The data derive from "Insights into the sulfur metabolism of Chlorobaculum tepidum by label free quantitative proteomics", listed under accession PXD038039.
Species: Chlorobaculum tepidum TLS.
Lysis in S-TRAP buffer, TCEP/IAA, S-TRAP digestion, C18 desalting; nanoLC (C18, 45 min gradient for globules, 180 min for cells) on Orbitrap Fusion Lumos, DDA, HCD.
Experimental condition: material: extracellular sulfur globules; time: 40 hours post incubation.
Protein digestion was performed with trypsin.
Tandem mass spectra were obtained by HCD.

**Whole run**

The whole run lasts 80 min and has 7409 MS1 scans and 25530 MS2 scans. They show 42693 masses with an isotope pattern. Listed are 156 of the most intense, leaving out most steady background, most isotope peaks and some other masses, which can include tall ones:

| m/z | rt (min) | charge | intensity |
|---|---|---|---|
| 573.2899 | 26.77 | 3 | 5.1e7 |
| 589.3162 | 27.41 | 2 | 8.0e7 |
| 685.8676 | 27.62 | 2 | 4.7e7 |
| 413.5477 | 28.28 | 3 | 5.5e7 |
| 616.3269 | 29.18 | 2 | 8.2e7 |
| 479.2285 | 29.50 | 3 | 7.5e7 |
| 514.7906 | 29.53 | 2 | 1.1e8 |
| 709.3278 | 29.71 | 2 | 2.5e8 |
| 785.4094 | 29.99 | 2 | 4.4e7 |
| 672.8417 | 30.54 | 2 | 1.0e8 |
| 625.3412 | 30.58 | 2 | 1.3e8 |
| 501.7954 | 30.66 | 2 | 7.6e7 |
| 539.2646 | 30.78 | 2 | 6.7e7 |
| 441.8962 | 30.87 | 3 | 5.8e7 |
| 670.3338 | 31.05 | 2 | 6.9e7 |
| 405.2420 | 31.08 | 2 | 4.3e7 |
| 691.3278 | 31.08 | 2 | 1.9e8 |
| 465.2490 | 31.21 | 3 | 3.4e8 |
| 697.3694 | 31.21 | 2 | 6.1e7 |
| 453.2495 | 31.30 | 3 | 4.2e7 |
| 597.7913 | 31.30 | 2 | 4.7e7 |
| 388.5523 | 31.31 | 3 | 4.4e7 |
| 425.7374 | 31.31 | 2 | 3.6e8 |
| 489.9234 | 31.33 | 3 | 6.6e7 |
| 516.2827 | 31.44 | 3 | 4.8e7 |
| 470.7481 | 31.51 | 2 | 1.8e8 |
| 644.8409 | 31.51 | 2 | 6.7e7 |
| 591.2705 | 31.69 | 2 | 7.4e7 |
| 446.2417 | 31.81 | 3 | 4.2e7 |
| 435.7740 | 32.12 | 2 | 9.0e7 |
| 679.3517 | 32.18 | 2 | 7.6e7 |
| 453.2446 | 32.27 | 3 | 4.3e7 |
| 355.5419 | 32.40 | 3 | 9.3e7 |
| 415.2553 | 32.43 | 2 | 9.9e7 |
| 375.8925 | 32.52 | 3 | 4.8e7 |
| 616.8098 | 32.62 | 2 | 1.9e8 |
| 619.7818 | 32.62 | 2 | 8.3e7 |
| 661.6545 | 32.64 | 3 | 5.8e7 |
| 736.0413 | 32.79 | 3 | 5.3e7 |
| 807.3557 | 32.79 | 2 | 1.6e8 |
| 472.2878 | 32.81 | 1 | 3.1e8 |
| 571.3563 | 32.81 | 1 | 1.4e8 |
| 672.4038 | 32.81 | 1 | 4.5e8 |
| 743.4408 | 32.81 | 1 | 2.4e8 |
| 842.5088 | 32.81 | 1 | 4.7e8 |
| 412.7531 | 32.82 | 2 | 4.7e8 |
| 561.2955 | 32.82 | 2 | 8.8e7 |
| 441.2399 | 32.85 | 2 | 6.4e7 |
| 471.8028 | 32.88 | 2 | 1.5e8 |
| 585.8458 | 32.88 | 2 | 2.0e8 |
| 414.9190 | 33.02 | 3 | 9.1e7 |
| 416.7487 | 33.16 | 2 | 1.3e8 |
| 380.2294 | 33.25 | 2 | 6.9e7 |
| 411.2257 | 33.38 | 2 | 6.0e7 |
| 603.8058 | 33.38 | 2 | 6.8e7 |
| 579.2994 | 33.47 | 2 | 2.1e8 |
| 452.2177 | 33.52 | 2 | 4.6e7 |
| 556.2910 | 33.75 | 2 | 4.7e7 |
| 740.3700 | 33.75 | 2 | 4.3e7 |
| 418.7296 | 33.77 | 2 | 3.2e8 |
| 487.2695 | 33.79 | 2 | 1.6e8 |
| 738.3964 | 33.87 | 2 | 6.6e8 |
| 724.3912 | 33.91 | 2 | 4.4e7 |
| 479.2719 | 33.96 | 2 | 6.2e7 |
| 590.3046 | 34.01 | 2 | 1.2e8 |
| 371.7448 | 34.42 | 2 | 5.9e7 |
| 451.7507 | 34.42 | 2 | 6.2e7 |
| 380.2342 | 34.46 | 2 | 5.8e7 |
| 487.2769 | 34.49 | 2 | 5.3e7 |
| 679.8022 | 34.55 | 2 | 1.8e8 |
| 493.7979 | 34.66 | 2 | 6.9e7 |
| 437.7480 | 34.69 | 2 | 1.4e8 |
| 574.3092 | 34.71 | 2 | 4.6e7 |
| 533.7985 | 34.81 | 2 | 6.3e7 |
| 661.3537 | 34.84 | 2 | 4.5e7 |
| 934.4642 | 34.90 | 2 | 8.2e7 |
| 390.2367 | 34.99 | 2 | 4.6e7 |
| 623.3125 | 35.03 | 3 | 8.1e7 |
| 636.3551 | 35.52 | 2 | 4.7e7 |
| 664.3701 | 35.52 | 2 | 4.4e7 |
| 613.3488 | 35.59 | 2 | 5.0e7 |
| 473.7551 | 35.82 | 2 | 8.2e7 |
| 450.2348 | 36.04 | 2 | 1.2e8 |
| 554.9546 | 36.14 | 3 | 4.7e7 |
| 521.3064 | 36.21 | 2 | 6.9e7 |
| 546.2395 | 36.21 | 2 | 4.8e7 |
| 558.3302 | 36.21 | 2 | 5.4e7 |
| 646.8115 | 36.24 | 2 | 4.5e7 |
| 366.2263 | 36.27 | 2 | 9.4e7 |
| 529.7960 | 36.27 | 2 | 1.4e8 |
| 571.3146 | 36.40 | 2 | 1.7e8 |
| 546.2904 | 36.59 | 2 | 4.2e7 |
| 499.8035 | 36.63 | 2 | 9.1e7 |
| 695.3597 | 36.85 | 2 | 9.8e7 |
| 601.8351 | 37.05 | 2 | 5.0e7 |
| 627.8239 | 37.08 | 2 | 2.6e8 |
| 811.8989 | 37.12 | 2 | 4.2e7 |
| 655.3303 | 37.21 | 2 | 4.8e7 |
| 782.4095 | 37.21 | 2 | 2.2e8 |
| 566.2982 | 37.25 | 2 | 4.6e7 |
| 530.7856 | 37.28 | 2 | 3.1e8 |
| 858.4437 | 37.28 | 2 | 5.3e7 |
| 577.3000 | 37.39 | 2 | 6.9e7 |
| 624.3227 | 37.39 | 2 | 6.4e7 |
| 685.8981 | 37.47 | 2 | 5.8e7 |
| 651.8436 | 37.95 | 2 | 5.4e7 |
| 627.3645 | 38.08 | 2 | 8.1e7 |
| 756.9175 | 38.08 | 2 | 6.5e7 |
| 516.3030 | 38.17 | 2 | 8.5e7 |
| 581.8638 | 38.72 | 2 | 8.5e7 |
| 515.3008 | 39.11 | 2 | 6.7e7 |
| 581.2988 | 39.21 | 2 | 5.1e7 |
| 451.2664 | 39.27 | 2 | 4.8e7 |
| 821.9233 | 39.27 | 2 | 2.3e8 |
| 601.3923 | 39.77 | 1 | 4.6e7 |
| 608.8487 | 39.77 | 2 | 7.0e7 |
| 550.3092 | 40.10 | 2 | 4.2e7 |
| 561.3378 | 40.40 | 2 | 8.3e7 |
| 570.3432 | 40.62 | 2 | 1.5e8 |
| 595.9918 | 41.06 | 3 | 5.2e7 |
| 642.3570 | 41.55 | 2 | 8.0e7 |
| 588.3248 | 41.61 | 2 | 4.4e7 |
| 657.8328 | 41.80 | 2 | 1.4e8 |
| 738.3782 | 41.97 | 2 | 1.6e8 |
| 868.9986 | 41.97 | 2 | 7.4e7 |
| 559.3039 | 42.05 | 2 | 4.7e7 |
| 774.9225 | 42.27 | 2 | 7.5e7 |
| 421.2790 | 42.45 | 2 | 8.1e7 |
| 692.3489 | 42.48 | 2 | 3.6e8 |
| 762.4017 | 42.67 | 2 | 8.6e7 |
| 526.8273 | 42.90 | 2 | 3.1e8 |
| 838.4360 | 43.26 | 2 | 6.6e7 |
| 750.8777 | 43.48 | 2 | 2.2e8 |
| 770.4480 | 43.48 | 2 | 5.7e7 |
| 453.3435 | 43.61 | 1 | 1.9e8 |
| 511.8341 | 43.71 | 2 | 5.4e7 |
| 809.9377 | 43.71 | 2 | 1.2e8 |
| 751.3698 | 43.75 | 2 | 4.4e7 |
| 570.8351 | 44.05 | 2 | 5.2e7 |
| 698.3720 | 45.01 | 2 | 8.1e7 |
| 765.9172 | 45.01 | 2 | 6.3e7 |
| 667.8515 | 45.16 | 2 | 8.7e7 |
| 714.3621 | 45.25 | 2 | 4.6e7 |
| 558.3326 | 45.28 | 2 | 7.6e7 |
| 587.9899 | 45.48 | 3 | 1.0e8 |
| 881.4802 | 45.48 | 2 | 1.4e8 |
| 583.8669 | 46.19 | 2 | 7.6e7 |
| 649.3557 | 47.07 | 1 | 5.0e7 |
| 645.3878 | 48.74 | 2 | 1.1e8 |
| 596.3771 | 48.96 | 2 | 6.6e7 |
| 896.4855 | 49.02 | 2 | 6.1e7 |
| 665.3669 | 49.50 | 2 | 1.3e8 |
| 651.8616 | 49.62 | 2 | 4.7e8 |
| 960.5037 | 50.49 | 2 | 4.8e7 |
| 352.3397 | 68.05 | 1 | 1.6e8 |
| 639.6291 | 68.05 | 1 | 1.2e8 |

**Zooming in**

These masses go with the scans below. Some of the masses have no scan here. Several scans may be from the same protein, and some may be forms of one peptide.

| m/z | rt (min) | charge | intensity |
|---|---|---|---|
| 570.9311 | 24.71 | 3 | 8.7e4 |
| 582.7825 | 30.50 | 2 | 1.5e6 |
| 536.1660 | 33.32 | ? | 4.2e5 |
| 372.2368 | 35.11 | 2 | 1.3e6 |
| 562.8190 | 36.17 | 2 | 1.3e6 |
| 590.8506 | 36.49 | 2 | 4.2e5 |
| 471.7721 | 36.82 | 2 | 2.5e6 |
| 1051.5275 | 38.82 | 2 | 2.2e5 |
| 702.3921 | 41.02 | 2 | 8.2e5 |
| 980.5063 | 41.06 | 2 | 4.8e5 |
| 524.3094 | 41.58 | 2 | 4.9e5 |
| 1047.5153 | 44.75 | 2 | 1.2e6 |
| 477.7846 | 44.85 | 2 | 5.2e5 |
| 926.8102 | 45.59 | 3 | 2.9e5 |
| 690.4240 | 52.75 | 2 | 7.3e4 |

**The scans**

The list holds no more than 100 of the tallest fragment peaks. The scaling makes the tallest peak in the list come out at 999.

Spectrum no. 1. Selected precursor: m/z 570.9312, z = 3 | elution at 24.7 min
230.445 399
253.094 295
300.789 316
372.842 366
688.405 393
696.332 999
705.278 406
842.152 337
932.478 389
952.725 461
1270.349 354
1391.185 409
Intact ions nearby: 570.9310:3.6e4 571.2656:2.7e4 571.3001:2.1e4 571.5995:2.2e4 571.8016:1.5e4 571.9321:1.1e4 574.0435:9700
What each peak is: 688.405 (y(6)), 932.478 (y(8)), 696.332 (y(13)++)
Best candidate: TAM[Oxidation]PGM[Oxidation]SAEDSANLKR - weak

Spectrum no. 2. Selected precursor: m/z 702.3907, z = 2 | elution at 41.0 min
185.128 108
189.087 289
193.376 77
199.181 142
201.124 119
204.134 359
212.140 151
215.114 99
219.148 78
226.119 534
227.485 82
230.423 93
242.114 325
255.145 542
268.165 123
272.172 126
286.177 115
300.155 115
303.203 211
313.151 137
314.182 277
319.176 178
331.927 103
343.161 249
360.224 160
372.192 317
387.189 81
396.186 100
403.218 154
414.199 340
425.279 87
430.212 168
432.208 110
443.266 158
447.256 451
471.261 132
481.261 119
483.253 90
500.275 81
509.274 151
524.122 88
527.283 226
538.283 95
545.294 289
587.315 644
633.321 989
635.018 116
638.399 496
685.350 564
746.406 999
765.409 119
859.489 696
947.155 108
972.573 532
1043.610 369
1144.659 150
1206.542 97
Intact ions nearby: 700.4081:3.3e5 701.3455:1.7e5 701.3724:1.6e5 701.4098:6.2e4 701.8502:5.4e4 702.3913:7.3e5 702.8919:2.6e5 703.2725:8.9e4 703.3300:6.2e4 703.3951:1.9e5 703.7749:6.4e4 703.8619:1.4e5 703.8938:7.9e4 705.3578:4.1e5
What each peak is: 204.134 (y(2)), 303.203 (y(3)), 360.224 (y(4)), 447.256 (y(5)), 633.321 (y(7)), 746.406 (y(8)), 859.489 (y(9)), 972.573 (y(10)), 1043.610 (y(11)), 1144.659 (y(12)), 189.087 (b(2)), 432.208 (b(5)), 545.294 (b(6)), 286.177 (y(3)-NH3), 242.114 (b(3)-H2O), 343.161 (b(4)-H2O), 414.199 (b(5)-H2O), 527.283 (b(6)-H2O), 185.128 (internal AL), 300.155 (internal LGE), 387.189 (internal LGES)
Best candidate: TSATALILGESGVGK - very strong

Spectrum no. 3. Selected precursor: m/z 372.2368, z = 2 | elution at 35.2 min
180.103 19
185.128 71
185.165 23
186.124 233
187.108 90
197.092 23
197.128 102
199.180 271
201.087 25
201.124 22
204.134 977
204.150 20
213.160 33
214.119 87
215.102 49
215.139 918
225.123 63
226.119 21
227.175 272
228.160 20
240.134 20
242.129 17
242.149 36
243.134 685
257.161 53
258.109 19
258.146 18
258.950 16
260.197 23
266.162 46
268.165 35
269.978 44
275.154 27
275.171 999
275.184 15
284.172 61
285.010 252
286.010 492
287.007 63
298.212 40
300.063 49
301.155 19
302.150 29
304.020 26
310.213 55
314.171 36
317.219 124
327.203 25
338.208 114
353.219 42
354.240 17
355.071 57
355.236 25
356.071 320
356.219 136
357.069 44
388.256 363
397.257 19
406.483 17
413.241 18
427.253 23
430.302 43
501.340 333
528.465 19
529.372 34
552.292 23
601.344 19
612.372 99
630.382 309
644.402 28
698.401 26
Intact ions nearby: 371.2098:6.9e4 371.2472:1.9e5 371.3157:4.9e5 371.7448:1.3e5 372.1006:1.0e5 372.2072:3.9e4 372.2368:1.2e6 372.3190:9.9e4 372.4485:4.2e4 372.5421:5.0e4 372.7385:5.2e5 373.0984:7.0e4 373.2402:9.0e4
What each peak is: 204.134 (y(2)), 275.171 (y(3)), 388.256 (y(4)), 501.340 (y(5)), 630.382 (y(6)), 243.134 (b(2)), 356.219 (b(3)), 186.124 (y(2)-H2O), 187.108 (y(2)-NH3), 257.161 (y(3)-H2O), 258.146 (y(3)-NH3), 612.372 (y(6)-H2O), 225.123 (b(2)-H2O), 338.208 (b(3)-H2O), 215.139 (a(2)), 185.128 (internal LA), 199.180 (internal LL-CO), 227.175 (internal LL), 242.149 (internal LAG), 298.212 (internal LLA), 355.236 (internal LLAG), 427.253 (internal ELLA)
Best candidate: IELLAGK - very strong

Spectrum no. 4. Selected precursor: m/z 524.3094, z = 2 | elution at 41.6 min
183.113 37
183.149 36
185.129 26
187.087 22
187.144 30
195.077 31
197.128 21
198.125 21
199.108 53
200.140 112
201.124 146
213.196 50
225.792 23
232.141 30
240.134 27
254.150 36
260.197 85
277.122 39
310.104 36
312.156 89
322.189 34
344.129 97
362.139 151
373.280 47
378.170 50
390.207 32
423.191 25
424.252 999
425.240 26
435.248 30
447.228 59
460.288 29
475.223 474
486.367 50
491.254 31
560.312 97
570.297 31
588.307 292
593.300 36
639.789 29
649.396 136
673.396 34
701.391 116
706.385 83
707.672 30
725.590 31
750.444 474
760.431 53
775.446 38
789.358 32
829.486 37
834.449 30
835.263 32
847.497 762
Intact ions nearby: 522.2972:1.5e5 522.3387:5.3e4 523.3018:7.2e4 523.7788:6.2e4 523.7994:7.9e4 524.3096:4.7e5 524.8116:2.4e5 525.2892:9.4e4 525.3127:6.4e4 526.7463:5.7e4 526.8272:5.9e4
What each peak is: 260.197 (y(2)), 373.280 (y(3)), 486.367 (y(4)), 649.396 (y(5)), 750.444 (y(6)), 847.497 (y(7)), 424.252 (y(7)++), 201.124 (b(2)), 829.486 (y(7)-H2O), 183.113 (b(2)-H2O), 199.108 (internal PT), 277.122 (internal M[Dioxidation]L), 344.129 (internal PTM[Dioxidation]-H2O), 362.139 (internal PTM[Dioxidation]), 378.170 (internal TM[Dioxidation]L), 390.207 (internal M[Dioxidation]LI), 475.223 (internal IPTM[Dioxidation]), 491.254 (internal TM[Dioxidation]LI), 588.307 (internal PTM[Dioxidation]LI), 701.391 (internal PTM[Dioxidation]LII)
Best candidate: SIPTM[Dioxidation]LIIK - strong

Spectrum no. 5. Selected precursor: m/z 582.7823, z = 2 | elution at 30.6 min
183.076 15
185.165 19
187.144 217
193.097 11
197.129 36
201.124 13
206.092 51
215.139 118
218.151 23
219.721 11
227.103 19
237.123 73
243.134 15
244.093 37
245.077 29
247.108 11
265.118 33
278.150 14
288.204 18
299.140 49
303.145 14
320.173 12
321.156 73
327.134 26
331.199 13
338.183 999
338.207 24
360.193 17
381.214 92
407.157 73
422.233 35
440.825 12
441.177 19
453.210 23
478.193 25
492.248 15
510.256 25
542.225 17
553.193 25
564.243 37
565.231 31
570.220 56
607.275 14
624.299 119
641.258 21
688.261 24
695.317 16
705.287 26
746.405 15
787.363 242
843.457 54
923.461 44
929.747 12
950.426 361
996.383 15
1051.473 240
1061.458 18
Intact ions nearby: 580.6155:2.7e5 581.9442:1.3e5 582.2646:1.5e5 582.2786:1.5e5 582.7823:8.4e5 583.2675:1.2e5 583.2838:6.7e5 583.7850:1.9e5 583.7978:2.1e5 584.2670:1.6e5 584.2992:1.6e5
What each peak is: 218.151 (y(2)), 381.214 (y(3)), 510.256 (y(4)), 624.299 (y(5)), 787.363 (y(6)), 950.426 (y(7)), 1051.473 (y(8)), 215.139 (b(2)), 201.124 (y(2)-NH3), 492.248 (y(4)-H2O), 607.275 (y(5)-NH3), 197.129 (b(2)-H2O), 360.193 (b(3)-H2O), 187.144 (a(2)), 237.123 (internal TY-CO), 244.093 (internal NE), 247.108 (internal TY-H2O), 265.118 (internal TY), 299.140 (internal YY-CO), 327.134 (internal YY), 407.157 (internal YNE), 441.177 (internal YYN), 478.193 (internal NEYA), 542.225 (internal TYYN), 570.220 (internal YYNE)
Best candidate: ITYYNEYAK - very strong

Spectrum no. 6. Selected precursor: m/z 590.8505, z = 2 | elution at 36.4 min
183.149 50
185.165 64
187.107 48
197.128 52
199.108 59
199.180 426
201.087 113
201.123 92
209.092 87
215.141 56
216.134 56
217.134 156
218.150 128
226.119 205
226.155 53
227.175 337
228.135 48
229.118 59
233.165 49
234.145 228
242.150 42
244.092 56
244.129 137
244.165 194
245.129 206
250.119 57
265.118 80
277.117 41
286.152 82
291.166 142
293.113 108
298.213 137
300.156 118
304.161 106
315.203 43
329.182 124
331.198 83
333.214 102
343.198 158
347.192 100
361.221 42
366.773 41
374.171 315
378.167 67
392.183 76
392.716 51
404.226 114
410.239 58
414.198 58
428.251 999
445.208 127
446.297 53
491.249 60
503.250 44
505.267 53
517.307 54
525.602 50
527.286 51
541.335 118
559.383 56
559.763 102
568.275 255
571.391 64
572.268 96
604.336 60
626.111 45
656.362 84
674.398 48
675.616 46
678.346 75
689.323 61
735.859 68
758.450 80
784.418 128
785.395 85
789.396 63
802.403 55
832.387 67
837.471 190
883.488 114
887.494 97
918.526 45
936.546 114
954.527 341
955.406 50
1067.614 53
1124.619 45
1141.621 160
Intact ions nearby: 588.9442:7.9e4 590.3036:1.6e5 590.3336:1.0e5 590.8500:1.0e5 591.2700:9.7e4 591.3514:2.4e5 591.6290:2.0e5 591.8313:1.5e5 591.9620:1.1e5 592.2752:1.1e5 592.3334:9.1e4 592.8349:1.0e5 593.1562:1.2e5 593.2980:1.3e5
What each peak is: 234.145 (y(2)), 331.198 (y(3)), 428.251 (y(4)), 541.335 (y(5)), 656.362 (y(6)), 784.418 (y(7)), 392.716 (y(7)++), 883.488 (y(8)), 954.527 (y(9)), 1067.614 (y(10)), 227.175 (b(2)), 298.213 (b(3)), 216.134 (y(2)-H2O), 410.239 (y(4)-H2O), 199.180 (a(2)), 414.198 (internal AVQD)
Best candidate: ILAVQDIPPSK - very strong

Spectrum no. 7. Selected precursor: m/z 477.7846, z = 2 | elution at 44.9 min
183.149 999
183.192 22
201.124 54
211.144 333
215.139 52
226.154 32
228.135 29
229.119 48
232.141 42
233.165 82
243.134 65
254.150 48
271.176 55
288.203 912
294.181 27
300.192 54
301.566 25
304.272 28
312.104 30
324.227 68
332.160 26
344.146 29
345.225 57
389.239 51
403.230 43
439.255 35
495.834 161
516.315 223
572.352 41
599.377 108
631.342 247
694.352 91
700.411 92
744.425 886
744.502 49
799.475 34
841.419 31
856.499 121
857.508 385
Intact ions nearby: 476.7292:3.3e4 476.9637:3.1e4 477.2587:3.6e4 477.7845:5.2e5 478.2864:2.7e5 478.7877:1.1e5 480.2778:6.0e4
What each peak is: no assignments
Best candidate: unknown

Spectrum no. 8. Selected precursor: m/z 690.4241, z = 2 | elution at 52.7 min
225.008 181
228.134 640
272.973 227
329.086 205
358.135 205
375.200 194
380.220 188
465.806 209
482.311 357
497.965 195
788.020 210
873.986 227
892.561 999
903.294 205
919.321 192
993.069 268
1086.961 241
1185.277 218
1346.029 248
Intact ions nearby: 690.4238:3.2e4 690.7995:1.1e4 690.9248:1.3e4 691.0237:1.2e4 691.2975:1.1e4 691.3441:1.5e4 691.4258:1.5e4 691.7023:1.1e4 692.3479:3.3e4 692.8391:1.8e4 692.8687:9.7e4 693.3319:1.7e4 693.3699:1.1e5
What each peak is: 482.311 (y(4)), 892.561 (y(8)), 228.134 (b(2)), 375.200 (internal NIF)
Best candidate: LNIFPITVPPLR - strong

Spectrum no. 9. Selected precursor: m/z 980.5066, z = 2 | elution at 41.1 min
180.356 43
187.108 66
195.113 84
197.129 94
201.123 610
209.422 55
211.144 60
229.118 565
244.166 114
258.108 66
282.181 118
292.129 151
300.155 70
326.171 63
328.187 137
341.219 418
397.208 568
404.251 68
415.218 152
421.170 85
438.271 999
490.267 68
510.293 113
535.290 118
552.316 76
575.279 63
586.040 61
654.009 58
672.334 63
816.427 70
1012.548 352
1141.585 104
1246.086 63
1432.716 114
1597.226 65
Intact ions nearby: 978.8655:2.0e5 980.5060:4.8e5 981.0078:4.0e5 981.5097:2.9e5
What each peak is: 244.166 (y(2)), 341.219 (y(3)), 438.271 (y(4)), 552.316 (y(5)), 816.427 (y(7)), 1012.548 (y(9)), 1141.585 (y(10)), 1432.716 (y(12)), 229.118 (b(2)), 328.187 (b(3)), 415.218 (b(4)), 535.290 (y(5)-NH3), 397.208 (b(4)-H2O), 510.293 (b(5)-H2O), 201.123 (a(2)), 187.108 (internal VS), 195.113 (internal PP), 197.129 (internal PV), 258.108 (internal QE), 292.129 (internal YQ), 326.171 (internal EPV), 421.170 (internal YQE), 575.279 (internal PVTYN), 672.334 (internal PVTYNP)
Best candidate: DIVSIYQEPVTYNPPPK - very strong

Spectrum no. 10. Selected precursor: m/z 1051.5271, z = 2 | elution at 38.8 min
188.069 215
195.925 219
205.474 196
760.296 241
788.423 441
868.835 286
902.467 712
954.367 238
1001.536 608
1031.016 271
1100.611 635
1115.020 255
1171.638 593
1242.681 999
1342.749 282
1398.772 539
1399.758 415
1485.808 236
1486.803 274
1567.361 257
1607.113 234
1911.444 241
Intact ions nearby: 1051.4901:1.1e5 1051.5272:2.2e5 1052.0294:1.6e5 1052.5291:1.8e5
What each peak is: 788.423 (y(7)), 902.467 (y(8)), 1001.536 (y(9)), 1100.611 (y(10)), 1171.638 (y(11)), 1242.681 (y(12)), 1398.772 (y(14)), 1485.808 (y(15)), 1486.803 (y(15) M+1)
Best candidate: SAQESNSGVAAVVNGVEITNR - strong

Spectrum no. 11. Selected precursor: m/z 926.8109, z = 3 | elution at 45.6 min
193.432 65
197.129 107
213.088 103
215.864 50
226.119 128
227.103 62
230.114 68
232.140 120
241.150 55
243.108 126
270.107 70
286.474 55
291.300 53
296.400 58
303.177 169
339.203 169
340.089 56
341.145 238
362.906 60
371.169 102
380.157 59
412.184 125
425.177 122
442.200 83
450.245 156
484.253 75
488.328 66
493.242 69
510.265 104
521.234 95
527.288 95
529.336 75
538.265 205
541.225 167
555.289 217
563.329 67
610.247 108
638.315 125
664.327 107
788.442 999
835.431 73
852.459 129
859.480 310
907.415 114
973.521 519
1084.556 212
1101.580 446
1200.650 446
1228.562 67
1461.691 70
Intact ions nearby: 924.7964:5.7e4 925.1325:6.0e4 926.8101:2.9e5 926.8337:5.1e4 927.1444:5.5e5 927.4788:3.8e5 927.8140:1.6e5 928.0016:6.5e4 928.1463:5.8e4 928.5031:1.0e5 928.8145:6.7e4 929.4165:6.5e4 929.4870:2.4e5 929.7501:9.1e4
What each peak is: 232.140 (y(2)), 303.177 (y(3)), 450.245 (y(4)), 563.329 (y(5)), 788.442 (y(7)), 859.480 (y(8)), 973.521 (y(9)), 1101.580 (y(10)), 1200.650 (y(11)), 484.253 (b(5)), 555.289 (b(6)), 852.459 (b(9)), 1084.556 (y(10)-NH3), 538.265 (b(6)-NH3), 835.431 (b(9)-NH3), 1461.691 (b(15)-H2O), 197.129 (internal PV), 213.088 (internal PD), 226.119 (internal PQ), 243.108 (internal NQ), 339.203 (internal PQL), 341.145 (internal PDQ), 371.169 (internal AGNQ), 412.184 (internal PDQA), 541.225 (internal PDQAE), 638.315 (internal PVTPDQ)
Best candidate: LAGNQAPVTPDQAESVVQNAPQLFAGR - strong

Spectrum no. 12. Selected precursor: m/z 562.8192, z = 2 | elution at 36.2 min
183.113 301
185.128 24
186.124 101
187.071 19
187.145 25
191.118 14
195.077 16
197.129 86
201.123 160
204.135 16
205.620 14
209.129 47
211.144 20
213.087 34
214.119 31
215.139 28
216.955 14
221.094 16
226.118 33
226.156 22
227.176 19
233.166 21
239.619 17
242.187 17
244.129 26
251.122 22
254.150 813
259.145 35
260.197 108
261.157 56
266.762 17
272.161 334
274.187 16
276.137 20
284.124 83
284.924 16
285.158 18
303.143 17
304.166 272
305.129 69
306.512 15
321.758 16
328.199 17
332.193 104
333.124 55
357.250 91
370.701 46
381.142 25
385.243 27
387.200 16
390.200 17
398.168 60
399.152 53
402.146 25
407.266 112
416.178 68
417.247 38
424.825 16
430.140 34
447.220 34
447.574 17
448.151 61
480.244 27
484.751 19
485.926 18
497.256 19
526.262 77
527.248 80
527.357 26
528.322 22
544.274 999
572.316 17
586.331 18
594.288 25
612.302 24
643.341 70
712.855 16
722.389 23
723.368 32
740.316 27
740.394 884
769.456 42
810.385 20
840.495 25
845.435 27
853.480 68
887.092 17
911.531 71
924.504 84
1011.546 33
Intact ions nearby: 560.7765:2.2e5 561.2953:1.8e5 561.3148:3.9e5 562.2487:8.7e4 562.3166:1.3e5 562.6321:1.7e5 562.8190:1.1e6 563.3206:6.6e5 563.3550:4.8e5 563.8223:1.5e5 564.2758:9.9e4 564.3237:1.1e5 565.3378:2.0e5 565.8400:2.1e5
What each peak is: 261.157 (y(2)), 332.193 (y(3)), 447.220 (y(4)), 544.274 (y(5)), 643.341 (y(6)), 740.394 (y(7)), 370.701 (y(7)++), 853.480 (y(8)), 1011.546 (y(10)), 201.123 (b(2)), 272.161 (b(3)), 385.243 (b(4)), 244.129 (y(2)-NH3), 526.262 (y(5)-H2O), 527.248 (y(5)-NH3), 722.389 (y(7)-H2O), 723.368 (y(7)-NH3), 183.113 (b(2)-H2O), 254.150 (b(3)-H2O), 357.250 (a(4)), 185.128 (internal AL), 187.071 (internal DA), 197.129 (internal PV), 211.144 (internal LP), 213.087 (internal PD), 284.124 (internal PDA), 398.168 (internal PDAN), 407.266 (internal LPVP), 480.244 (internal PVPDA), 594.288 (internal PVPDAN)
Best candidate: LSALPVPDANK - very strong

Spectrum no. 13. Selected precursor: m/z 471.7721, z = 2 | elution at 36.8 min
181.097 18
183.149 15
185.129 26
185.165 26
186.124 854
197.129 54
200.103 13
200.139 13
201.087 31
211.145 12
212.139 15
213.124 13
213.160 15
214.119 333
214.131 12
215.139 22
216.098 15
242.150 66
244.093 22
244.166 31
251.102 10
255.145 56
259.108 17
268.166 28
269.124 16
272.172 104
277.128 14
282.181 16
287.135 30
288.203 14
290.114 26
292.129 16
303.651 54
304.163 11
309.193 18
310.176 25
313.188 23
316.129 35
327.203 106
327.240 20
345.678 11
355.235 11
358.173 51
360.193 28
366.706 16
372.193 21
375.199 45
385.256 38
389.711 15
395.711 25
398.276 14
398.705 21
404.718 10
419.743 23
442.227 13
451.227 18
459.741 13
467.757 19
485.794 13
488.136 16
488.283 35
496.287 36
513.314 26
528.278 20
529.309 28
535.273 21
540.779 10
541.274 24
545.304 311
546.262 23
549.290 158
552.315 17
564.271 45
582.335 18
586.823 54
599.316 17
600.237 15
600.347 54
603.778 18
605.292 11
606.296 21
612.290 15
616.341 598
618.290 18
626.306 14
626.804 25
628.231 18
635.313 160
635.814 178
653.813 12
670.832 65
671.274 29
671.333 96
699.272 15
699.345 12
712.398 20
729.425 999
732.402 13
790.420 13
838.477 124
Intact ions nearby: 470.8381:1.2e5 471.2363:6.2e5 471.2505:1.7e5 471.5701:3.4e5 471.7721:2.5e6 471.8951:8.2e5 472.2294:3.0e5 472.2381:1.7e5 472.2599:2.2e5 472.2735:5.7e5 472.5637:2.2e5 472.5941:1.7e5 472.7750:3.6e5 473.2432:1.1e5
What each peak is: 304.163 (y(2)), 375.199 (y(3)), 488.283 (y(4)), 545.304 (y(5)), 616.341 (y(6)), 729.425 (y(7)), 214.119 (b(2)), 327.203 (b(3)), 287.135 (y(2)-NH3), 358.173 (y(3)-NH3), 528.278 (y(5)-NH3), 599.316 (y(6)-NH3), 712.398 (y(7)-NH3), 309.193 (b(3)-H2O), 310.176 (b(3)-NH3), 186.124 (a(2)), 185.129 (internal LA), 185.165 (internal VL-CO), 201.087 (internal AE), 213.160 (internal VL), 242.150 (internal LAG), 313.188 (internal AGLA), 355.235 (internal LAGL)
Best candidate: NVLAGLAER - very strong

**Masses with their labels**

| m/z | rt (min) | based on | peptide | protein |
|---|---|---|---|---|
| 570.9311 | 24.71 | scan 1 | TAM[Oxidation]PGM[Oxidation]SAEDSANLKR (uncertain) | Lipoprotein, putative (Q8KEH8), if the peptide is right |
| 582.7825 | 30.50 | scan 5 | ITYYNEYAK | Lipoprotein, putative (Q8KEH8) |
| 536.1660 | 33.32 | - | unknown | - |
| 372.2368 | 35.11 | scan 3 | IELLAGK | Lipoprotein, putative (Q8KEH8) |
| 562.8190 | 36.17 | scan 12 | LSALPVPDANK | Lipoprotein, putative (Q8KEH8) |
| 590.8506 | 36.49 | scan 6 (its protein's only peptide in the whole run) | ILAVQDIPPSK | Uncharacterized protein (Q8KAB8) (rests on one peptide) |
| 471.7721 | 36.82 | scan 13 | NVLAGLAER | Lipoprotein, putative (Q8KEH8) |
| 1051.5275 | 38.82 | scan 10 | SAQESNSGVAAVVNGVEITNR | Lipoprotein, putative (Q8KEH8) |
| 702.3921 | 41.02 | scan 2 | TSATALILGESGVGK | nifA |
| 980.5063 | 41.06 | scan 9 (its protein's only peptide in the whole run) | DIVSIYQEPVTYNPPPK | Uncharacterized protein (Q8KCK6) (rests on one peptide) |
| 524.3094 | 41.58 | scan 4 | SIPTM[Dioxidation]LIIK | trx2 |
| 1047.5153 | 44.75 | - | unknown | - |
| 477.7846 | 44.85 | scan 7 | unknown | - |
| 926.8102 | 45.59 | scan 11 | LAGNQAPVTPDQAESVVQNAPQLFAGR | Lipoprotein, putative (Q8KEH8) |
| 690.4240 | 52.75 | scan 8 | LNIFPITVPPLR | nifA |

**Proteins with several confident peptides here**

- Scans 2 and 8: 2 peptides of Nitrogen fixation specific regulatory protein nifA (nifA, Q8KC95). These scans cover residues 248-262 and 389-400 of its 540 residues.
- Scans 3, 5, 10, 11, 12 and 13: 6 peptides of Lipoprotein, putative (CT0711, Q8KEH8). These scans cover residues 23-43, 76-82, 104-112, 114-140, 271-279 and 287-297 of its 450 residues. Scan 1 may belong here too.